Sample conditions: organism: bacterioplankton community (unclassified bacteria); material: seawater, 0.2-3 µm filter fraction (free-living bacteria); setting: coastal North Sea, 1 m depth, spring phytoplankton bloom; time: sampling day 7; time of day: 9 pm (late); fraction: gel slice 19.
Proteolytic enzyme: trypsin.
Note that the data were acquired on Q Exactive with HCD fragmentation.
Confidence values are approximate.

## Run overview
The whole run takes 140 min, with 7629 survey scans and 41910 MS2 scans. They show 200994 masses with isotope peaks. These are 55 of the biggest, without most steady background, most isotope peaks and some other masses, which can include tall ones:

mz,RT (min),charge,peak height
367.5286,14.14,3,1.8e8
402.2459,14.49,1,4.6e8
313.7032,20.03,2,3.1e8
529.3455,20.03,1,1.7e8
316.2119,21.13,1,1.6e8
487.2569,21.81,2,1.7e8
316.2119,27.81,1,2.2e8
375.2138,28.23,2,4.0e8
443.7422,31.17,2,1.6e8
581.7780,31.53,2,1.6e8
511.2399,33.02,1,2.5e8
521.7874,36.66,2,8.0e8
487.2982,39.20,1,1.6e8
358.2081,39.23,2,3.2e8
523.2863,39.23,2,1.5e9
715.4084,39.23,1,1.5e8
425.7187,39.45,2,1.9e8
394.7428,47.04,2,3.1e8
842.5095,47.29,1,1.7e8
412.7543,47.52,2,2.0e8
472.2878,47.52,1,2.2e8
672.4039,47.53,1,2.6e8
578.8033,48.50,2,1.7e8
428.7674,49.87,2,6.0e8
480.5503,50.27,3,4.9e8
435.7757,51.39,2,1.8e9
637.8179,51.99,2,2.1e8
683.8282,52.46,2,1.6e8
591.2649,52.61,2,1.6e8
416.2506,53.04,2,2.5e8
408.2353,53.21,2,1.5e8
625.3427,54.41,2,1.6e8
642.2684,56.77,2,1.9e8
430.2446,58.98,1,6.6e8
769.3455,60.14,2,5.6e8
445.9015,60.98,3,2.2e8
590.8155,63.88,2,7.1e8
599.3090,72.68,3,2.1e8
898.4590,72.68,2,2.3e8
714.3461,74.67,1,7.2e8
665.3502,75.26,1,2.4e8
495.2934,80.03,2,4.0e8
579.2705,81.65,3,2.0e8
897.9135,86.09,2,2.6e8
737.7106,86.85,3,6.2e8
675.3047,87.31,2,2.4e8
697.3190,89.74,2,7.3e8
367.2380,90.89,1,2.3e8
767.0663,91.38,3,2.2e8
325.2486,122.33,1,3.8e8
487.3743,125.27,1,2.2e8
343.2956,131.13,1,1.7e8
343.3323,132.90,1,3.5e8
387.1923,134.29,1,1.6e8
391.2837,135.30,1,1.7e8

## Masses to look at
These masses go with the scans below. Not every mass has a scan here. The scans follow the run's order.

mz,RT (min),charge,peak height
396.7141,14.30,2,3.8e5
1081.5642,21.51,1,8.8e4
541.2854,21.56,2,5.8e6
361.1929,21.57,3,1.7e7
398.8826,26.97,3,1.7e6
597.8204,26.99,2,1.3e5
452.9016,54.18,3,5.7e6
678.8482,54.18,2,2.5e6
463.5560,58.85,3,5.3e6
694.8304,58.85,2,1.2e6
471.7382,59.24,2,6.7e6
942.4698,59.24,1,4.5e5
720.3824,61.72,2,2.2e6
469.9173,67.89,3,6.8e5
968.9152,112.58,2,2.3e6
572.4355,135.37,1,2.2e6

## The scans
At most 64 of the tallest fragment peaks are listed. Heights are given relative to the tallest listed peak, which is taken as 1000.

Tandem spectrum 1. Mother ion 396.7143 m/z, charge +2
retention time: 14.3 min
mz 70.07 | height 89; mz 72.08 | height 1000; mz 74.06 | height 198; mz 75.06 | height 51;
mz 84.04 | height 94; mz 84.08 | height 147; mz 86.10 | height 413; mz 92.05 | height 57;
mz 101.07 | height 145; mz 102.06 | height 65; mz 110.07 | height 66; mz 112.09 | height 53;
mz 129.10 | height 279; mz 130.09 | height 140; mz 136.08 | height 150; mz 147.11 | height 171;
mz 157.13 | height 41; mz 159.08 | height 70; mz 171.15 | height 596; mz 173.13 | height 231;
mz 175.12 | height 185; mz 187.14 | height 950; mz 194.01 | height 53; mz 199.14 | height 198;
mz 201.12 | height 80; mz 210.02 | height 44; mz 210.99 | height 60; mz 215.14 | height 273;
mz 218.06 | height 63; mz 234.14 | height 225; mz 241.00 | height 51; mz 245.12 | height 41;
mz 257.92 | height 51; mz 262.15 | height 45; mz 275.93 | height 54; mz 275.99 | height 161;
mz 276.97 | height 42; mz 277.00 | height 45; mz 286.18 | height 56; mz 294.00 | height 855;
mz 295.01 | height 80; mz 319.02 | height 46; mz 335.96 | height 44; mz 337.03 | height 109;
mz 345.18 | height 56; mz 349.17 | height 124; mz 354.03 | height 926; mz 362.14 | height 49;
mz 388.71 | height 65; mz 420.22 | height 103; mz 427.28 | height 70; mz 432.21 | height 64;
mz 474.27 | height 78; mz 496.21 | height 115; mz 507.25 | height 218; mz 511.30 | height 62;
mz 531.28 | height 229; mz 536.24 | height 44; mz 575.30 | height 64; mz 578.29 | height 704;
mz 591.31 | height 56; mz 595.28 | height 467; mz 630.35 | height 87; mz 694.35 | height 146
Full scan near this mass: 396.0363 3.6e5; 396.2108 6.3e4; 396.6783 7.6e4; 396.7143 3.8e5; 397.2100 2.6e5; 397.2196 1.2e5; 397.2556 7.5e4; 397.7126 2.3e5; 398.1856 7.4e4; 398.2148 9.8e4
Peptide: TLASASSR
Confidence: good, 95%
What each peak is: 74.06 (a1) | 86.10 (imm(L/I)) | 112.09 (imm(R-NH3)) | 175.12 (y1) | 187.14 (a2) | 215.14 (b2) | 245.12 (y2-NH3) | 262.15 (y2) | 286.18 (b3) | 420.22 (y4) | 507.25 (y5) | 531.28 (b6) | 578.29 (y6)

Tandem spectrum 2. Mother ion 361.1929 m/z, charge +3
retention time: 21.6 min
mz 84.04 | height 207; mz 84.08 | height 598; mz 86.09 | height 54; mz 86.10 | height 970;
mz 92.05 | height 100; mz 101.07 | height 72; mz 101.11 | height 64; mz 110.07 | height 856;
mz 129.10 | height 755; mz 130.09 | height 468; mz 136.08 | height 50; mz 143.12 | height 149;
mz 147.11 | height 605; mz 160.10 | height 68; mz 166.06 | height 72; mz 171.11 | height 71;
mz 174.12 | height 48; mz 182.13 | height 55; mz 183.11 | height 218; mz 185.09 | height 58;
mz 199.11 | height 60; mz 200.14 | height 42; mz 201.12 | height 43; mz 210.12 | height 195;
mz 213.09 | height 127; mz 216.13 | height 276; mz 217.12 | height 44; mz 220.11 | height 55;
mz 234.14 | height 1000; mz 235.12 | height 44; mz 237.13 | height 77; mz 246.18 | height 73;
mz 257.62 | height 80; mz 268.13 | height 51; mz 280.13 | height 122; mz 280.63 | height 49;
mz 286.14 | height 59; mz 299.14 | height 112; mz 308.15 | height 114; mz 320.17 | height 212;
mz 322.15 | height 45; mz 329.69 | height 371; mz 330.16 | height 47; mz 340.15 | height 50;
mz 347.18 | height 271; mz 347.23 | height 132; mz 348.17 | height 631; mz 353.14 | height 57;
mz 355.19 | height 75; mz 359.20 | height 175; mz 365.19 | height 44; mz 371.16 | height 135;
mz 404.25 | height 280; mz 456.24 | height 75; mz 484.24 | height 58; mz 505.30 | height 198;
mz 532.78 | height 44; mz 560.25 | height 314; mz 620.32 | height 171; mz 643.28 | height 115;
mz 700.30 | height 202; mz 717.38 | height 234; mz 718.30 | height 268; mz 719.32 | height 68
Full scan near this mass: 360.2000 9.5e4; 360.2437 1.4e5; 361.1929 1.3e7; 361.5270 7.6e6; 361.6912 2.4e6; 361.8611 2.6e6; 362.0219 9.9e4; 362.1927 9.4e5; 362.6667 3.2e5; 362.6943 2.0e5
Peptide: QVHPDTGISK
Confidence: firm, 99%
What each peak is: 84.04 (imm(Q-NH3)) | 84.08 (imm(K-NH3)) | 86.10 (imm(L/I)) | 101.07 (a1) | 101.11 (imm(K)) | 110.07 (imm(H)) | 129.10 (y1-H2O) | 130.09 (y1-NH3) | 143.12 (int(GI-CO)) | 147.11 (y1) | 171.11 (int(GI)) | 174.12 (y3++) | 183.11 (int(IS-H2O)) | 185.09 (int(PD-CO)) | 200.14 (a2) | 201.12 (int(IS)) | 210.12 (b2-H2O) | 213.09 (int(PD)) | 216.13 (y2-H2O) | 217.12 (y2-NH3) | 234.14 (y2) | 235.12 (int(HP)) | 237.13 (int(VH)) | 280.13 (b5-H2O++) | 347.18 (b3-H2O) | 347.23 (y3) | 348.17 (b3-NH3) | 355.19 (precursor-H2O+++) | 365.19 (b3) | 371.16 (int(PDTG)) | 404.25 (y4) | 505.30 (y5) | 560.25 (b5-NH3) | 620.32 (y6) | 717.38 (y7)

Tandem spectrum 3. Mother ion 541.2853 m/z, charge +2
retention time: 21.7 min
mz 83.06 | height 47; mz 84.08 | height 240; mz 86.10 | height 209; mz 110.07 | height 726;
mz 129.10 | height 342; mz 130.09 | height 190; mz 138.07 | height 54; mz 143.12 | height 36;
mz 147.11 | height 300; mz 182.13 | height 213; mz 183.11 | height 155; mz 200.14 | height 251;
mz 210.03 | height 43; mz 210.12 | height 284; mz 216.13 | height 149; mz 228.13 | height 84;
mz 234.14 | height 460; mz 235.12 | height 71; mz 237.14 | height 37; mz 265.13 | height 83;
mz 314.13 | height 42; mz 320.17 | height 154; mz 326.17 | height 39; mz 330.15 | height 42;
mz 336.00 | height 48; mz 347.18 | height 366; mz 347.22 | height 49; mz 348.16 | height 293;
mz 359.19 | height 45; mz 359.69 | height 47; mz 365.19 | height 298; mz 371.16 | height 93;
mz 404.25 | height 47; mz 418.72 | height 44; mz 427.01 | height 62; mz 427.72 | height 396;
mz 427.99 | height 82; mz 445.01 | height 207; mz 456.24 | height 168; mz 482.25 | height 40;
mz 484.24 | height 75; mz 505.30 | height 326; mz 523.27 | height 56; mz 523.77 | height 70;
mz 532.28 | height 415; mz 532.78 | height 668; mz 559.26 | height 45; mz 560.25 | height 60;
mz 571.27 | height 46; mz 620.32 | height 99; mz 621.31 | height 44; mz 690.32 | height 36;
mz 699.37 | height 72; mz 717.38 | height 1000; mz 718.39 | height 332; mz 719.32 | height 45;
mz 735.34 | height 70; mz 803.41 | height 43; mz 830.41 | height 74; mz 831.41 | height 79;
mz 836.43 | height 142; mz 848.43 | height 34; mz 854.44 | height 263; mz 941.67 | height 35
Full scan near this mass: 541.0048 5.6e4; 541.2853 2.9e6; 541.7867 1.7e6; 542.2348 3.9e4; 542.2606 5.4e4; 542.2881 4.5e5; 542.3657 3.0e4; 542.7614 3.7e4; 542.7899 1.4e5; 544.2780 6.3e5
The same neutral mass as scan 2, in a different charge state and at about the same time. Recurring here: that scan's b3, y1, y2, y4, y5, y6 and y7.
Peptide: QVHPDTGISK
Confidence: firm, 99%
What each peak is: 84.08 (imm(K-NH3)) | 86.10 (imm(L/I)) | 110.07 (imm(H)) | 129.10 (y1-H2O) | 130.09 (y1-NH3) | 147.11 (y1) | 200.14 (a2) | 210.12 (b2-H2O) | 216.13 (y2-H2O) | 228.13 (b2) | 234.14 (y2) | 235.12 (int(HP)) | 237.14 (int(VH)) | 314.13 (int(PDT)) | 347.18 (b3-H2O) | 348.16 (b3-NH3) | 359.19 (y7++) | 365.19 (b3) | 371.16 (int(PDTG)) | 404.25 (y4) | 418.72 (y8-H2O++) | 427.72 (y8++) | 484.24 (int(PDTGI)) | 505.30 (y5) | 532.28 (precursor-H2O++) | 532.78 (precursor-NH3++) | 559.26 (b5-H2O) | 571.27 (int(PDTGIS)) | 620.32 (y6) | 699.37 (y7-H2O) | 717.38 (y7) | 735.34 (b7) | 830.41 (b8-H2O) | 831.41 (b8-H2O isotope) | 836.43 (y8-H2O) | 848.43 (b8) | 854.44 (y8)

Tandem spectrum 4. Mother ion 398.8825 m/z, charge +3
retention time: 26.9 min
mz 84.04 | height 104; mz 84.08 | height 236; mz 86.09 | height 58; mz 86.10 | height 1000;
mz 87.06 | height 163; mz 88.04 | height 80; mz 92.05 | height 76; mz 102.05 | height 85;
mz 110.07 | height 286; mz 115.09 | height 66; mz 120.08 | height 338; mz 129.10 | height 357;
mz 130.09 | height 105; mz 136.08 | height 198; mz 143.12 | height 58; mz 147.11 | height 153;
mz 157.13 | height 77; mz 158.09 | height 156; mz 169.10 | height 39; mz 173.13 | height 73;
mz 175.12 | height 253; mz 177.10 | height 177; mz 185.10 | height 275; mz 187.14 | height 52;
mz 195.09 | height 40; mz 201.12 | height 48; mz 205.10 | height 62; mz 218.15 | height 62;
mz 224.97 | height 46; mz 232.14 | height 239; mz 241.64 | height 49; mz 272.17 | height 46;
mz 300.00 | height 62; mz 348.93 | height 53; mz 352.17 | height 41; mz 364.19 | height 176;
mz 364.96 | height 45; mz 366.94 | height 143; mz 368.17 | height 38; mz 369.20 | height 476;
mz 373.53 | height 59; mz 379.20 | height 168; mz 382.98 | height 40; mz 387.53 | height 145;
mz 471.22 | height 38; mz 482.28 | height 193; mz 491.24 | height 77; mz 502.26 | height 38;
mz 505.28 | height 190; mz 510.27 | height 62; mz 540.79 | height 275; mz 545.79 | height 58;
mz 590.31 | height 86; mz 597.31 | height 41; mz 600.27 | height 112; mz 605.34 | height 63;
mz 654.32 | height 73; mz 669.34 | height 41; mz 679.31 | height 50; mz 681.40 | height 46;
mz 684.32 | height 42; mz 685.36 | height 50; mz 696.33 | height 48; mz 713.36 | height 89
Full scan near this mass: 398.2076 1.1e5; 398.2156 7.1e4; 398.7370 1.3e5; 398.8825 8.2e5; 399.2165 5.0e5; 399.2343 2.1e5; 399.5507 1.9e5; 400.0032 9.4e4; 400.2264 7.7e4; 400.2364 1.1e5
Peptide: NAEREIIHGR
Confidence: firm, 99%
What each peak is: 84.04 (imm(E-H2O)) | 86.10 (imm(L/I)) | 87.06 (a1) | 102.05 (imm(E)) | 110.07 (imm(H)) | 158.09 (a2) | 175.12 (y1) | 185.10 (y3++) | 195.09 (int(HG)) | 232.14 (y2) | 241.64 (y4++) | 352.17 (y3-NH3) | 369.20 (y3) | 471.22 (b4) | 482.28 (y4) | 505.28 (y8++) | 540.79 (y9++) | 600.27 (b5) | 685.36 (a6) | 696.33 (b6-NH3) | 713.36 (b6)

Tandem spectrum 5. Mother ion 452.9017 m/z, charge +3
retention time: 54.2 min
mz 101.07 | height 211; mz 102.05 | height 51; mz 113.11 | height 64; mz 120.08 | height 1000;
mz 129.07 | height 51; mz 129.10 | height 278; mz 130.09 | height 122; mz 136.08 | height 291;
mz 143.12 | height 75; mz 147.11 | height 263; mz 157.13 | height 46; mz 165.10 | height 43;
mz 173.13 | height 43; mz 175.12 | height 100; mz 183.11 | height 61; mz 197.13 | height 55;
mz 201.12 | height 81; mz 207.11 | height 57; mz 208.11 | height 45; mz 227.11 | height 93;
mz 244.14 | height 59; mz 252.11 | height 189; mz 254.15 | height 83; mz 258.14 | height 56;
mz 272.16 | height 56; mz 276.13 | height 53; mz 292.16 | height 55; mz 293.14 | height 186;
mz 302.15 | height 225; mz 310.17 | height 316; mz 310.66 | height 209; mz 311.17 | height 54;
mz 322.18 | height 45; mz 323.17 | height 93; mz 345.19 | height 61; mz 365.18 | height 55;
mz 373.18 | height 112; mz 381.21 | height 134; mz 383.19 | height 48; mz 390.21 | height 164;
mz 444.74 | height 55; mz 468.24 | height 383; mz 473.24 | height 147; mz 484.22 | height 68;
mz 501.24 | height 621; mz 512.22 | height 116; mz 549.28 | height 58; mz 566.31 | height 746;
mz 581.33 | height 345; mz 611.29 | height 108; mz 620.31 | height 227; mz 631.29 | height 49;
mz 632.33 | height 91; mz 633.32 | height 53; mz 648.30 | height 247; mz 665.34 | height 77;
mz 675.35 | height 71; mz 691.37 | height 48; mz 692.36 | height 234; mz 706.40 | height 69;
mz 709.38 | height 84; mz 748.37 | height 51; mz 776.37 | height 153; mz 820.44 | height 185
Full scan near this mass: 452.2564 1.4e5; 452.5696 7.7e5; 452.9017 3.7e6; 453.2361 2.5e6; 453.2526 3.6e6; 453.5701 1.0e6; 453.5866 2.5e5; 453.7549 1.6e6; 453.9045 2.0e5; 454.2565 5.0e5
Peptide: SREQFQLSAYK
Confidence: firm, 99%
What each peak is: 101.07 (imm(Q)) | 102.05 (imm(E)) | 120.08 (imm(F)) | 129.10 (y1-H2O) | 130.09 (y1-NH3) | 136.08 (imm(Y)) | 147.11 (y1) | 173.13 (int(LS-CO)) | 183.11 (int(LS-H2O)) | 201.12 (int(LS)) | 227.11 (b2-NH3) | 244.14 (b2) | 254.15 (int(LSA-H2O)) | 272.16 (int(LSA)) | 276.13 (int(QF)) | 292.16 (y2-H2O) | 310.17 (y2) | 345.19 (a3) | 373.18 (b3) | 381.21 (y3) | 468.24 (y4) | 473.24 (a4) | 484.22 (b4-NH3) | 501.24 (b4) | 581.33 (y5) | 620.31 (a5) | 631.29 (b5-NH3) | 648.30 (b5) | 691.37 (y6-H2O) | 692.36 (y6-NH3) | 709.38 (y6) | 748.37 (a6) | 776.37 (b6)

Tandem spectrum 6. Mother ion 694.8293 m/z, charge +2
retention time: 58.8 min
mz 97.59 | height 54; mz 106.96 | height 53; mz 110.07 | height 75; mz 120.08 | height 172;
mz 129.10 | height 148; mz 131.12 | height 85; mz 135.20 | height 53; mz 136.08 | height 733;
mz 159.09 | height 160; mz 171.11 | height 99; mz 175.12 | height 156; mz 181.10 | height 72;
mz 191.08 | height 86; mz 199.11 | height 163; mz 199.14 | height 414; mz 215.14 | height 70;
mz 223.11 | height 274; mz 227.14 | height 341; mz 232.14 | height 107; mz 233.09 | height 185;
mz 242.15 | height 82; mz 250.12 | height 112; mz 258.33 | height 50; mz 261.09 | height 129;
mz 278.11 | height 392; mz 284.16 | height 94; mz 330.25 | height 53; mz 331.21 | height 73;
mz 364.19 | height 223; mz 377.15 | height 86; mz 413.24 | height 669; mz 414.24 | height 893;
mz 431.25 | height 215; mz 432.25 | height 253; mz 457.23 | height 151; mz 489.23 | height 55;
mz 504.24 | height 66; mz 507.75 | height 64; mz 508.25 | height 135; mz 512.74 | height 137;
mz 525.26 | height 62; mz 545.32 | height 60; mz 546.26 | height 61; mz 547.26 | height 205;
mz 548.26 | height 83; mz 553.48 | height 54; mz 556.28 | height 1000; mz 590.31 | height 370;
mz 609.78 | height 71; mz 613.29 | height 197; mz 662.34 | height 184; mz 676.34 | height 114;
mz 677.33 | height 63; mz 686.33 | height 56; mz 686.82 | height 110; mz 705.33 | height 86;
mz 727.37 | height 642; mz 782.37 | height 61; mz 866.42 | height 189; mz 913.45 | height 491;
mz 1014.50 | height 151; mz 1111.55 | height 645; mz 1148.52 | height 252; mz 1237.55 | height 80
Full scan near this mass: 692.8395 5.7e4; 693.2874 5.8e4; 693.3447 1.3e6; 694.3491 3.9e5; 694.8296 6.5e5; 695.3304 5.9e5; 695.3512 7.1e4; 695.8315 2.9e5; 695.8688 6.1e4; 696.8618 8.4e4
Peptide: YNPTWHC(cam)VVGR
Confidence: firm, 99%
What each peak is: 110.07 (imm(H)) | 136.08 (imm(Y)) | 159.09 (imm(W)) | 171.11 (int(PT-CO)) | 175.12 (y1) | 181.10 (int(PT-H2O)) | 199.11 (int(PT)) | 199.14 (int(VV)) | 232.14 (y2) | 250.12 (a2) | 261.09 (b2-NH3) | 278.11 (b2) | 331.21 (y3) | 364.19 (y6++) | 457.23 (y7++) | 507.75 (y8++) | 556.28 (y9++) | 590.31 (y5) | 613.29 (y10++) | 727.37 (y6) | 913.45 (y7) | 1014.50 (y8) | 1111.55 (y9)

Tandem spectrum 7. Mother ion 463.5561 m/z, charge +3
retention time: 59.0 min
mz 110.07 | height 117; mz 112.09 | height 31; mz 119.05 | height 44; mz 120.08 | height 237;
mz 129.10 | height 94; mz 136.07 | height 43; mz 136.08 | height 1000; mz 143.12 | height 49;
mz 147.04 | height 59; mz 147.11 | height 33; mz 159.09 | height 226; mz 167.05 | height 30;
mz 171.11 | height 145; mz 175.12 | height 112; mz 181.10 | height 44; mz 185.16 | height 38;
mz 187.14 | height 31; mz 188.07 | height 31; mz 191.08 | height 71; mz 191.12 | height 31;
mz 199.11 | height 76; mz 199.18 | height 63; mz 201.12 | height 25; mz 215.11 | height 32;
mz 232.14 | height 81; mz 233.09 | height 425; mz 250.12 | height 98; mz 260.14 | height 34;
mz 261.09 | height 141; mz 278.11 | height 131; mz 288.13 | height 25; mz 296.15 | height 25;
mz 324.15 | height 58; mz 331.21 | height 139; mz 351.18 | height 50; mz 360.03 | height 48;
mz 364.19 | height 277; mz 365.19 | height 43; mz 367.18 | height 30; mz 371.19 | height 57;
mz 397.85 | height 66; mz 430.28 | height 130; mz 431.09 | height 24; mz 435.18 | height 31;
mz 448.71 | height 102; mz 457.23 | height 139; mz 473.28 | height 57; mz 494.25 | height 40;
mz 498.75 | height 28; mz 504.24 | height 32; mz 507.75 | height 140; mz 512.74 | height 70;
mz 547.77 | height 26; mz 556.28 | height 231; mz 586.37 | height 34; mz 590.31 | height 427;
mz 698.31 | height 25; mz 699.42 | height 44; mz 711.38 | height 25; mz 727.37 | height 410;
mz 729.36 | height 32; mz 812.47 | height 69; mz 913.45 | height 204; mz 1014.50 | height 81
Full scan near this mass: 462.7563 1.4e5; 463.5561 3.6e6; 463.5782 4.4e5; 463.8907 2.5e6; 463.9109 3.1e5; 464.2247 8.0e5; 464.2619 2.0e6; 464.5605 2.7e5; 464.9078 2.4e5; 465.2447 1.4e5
The same neutral mass as scan 6, in a different charge state and at about the same time. The peaks in common include that scan's y5, y6, y6++, y7, y7++, y8, y8++ and y9++.
Peptide: YNPTWHC(cam)VVGR
Confidence: firm, 99%
What each peak is: 110.07 (imm(H)) | 112.09 (imm(R-NH3)) | 136.08 (imm(Y)) | 159.09 (imm(W)) | 171.11 (int(PT-CO)) | 175.12 (y1) | 181.10 (int(PT-H2O)) | 199.11 (int(PT)) | 215.11 (y2-NH3) | 232.14 (y2) | 250.12 (a2) | 260.14 (int(TW-CO)) | 261.09 (b2-NH3) | 278.11 (b2) | 288.13 (int(TW)) | 296.15 (int(WH-CO)) | 324.15 (int(WH)) | 331.21 (y3) | 364.19 (y6++) | 371.19 (y9+++) | 430.28 (y4) | 448.71 (y7-NH3++) | 457.23 (y7++) | 498.75 (y8-H2O++) | 507.75 (y8++) | 547.77 (y9-NH3++) | 556.28 (y9++) | 590.31 (y5) | 727.37 (y6) | 913.45 (y7) | 1014.50 (y8)

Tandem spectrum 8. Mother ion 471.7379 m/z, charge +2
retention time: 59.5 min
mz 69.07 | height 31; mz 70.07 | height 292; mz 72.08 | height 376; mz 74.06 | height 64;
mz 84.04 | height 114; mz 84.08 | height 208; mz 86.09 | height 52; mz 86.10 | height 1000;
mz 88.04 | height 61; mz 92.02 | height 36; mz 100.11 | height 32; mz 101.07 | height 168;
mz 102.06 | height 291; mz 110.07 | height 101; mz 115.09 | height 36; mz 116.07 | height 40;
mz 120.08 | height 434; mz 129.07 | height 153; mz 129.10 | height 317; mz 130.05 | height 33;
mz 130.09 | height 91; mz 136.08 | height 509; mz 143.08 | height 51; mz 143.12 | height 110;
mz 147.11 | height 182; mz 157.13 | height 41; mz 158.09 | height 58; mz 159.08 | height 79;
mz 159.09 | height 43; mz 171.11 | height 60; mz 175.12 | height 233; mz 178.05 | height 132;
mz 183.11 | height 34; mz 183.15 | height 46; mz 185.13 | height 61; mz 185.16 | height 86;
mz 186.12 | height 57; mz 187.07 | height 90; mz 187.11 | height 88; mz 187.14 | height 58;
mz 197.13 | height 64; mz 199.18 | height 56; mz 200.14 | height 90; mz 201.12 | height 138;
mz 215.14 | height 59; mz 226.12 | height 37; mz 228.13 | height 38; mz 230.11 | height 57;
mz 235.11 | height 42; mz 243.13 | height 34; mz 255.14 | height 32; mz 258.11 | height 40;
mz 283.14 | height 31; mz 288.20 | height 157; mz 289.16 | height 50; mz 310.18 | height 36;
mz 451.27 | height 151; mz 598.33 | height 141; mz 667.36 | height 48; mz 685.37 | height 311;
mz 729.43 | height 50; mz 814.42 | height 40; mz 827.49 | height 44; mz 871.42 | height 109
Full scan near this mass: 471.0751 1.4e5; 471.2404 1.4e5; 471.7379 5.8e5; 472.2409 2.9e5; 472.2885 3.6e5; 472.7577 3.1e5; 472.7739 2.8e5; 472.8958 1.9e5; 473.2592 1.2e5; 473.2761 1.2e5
Peptide: AGESFYLR
Confidence: firm, 99%
What each peak is: 84.04 (imm(E-H2O)) | 86.10 (imm(L/I)) | 101.07 (a2) | 102.06 (imm(E)) | 120.08 (imm(F)) | 129.07 (b2) | 136.08 (imm(Y)) | 158.09 (y1-NH3) | 159.08 (int(GE-CO)) | 175.12 (y1) | 187.07 (int(GE)) | 230.11 (a3) | 235.11 (int(SF)) | 258.11 (b3) | 288.20 (y2) | 451.27 (y3) | 598.33 (y4) | 667.36 (y5-H2O) | 685.37 (y5) | 814.42 (y6) | 871.42 (y7)

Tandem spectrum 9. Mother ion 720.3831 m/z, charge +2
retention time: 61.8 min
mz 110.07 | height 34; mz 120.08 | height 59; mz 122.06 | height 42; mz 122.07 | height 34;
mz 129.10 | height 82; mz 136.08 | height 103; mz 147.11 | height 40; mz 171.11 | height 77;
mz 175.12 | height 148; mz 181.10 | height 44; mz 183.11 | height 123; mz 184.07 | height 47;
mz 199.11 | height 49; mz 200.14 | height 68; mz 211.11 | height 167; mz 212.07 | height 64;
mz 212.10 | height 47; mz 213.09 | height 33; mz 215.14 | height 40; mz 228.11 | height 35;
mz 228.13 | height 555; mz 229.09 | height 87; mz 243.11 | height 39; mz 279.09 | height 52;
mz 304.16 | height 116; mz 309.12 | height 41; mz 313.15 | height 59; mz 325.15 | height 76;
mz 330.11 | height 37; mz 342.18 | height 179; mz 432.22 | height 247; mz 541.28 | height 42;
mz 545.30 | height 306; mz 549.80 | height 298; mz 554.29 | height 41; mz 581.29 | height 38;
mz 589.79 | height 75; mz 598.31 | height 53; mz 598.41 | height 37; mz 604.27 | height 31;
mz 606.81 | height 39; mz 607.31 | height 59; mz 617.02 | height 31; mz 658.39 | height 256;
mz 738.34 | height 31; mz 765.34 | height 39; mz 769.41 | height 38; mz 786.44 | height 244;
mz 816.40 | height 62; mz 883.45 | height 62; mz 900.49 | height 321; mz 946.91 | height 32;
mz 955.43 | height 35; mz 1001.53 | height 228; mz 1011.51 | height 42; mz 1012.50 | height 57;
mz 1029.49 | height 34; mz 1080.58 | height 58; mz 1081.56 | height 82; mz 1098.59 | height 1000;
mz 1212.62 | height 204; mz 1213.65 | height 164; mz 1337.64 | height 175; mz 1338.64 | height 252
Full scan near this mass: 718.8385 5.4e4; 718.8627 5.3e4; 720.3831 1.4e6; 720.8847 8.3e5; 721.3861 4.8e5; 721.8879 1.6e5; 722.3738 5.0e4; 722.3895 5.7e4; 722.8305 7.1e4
Peptide: LNNPTNQILQER
Confidence: firm, 99%
What each peak is: 171.11 (int(PT-CO)) | 175.12 (y1) | 181.10 (int(PT-H2O)) | 199.11 (int(PT)) | 200.14 (a2) | 211.11 (b2-NH3) | 212.10 (int(NP)) | 228.13 (b2) | 229.09 (int(NN)) | 243.11 (int(NQ)) | 304.16 (y2) | 313.15 (int(NPT)) | 325.15 (b3-NH3) | 342.18 (b3) | 432.22 (y3) | 541.28 (y9-NH3++) | 545.30 (y4) | 549.80 (y9++) | 554.29 (int(PTNQI)) | 598.31 (y10-NH3++) | 658.39 (y5) | 765.34 (b7-NH3) | 786.44 (y6) | 900.49 (y7) | 1001.53 (y8) | 1080.58 (y9-H2O) | 1081.56 (y9-NH3) | 1098.59 (y9) | 1212.62 (y10)

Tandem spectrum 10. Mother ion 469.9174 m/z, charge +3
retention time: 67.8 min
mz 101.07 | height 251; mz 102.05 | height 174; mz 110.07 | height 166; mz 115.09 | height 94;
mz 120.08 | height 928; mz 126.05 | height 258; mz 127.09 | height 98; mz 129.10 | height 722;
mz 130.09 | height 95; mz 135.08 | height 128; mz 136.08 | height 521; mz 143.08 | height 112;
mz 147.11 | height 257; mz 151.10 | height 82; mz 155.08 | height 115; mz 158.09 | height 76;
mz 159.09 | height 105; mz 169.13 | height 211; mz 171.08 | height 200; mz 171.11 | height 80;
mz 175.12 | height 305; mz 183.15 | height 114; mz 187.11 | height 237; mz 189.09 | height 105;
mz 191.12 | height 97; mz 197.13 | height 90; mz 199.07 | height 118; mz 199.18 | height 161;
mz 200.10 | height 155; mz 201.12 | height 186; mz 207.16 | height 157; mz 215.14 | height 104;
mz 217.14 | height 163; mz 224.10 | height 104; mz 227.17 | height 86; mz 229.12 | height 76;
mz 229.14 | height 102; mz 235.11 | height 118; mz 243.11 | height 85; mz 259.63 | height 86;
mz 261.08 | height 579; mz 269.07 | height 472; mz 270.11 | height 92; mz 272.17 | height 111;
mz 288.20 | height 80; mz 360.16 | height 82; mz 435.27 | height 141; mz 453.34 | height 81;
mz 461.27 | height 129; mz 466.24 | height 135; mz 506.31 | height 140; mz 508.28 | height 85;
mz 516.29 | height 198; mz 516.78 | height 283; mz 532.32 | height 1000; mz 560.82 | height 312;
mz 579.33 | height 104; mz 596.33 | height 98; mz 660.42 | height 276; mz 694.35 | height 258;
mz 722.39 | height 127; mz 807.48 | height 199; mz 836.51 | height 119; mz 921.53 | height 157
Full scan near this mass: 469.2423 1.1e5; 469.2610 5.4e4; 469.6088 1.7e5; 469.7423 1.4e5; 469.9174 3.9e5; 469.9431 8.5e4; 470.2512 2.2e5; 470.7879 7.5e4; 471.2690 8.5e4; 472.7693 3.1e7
Peptide: ESAAQNFKPLFR
Confidence: firm, 99%
What each peak is: 101.07 (imm(Q)) | 102.05 (a1) | 120.08 (imm(F)) | 158.09 (y1-NH3) | 175.12 (y1) | 189.09 (a2) | 199.07 (b2-H2O) | 270.11 (b3-H2O) | 435.27 (y3) | 461.27 (y7++) | 516.78 (y8-NH3++) | 532.32 (y4) | 560.82 (y9++) | 596.33 (y10++) | 660.42 (y5) | 807.48 (y6) | 921.53 (y7)

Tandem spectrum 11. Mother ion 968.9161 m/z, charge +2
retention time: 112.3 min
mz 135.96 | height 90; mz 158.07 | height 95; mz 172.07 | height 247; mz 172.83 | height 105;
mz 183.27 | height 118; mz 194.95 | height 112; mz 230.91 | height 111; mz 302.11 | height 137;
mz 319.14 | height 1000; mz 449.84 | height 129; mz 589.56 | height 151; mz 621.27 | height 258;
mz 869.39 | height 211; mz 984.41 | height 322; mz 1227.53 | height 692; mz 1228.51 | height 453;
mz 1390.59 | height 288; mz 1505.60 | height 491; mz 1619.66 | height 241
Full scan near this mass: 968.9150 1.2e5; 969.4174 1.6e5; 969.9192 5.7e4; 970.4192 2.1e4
Peptide: not identified

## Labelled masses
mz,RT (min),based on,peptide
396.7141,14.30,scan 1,TLASASSR
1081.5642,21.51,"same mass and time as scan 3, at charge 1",QVHPDTGISK
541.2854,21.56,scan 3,QVHPDTGISK
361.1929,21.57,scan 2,QVHPDTGISK
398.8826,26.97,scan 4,NAEREIIHGR
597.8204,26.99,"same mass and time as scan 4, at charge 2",NAEREIIHGR
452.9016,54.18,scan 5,SREQFQLSAYK
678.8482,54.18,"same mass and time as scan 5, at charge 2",SREQFQLSAYK
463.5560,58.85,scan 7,YNPTWHC(cam)VVGR
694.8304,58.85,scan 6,YNPTWHC(cam)VVGR
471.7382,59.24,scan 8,AGESFYLR
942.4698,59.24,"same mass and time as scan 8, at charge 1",AGESFYLR
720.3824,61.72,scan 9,LNNPTNQILQER
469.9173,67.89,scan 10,ESAAQNFKPLFR
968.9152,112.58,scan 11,no label
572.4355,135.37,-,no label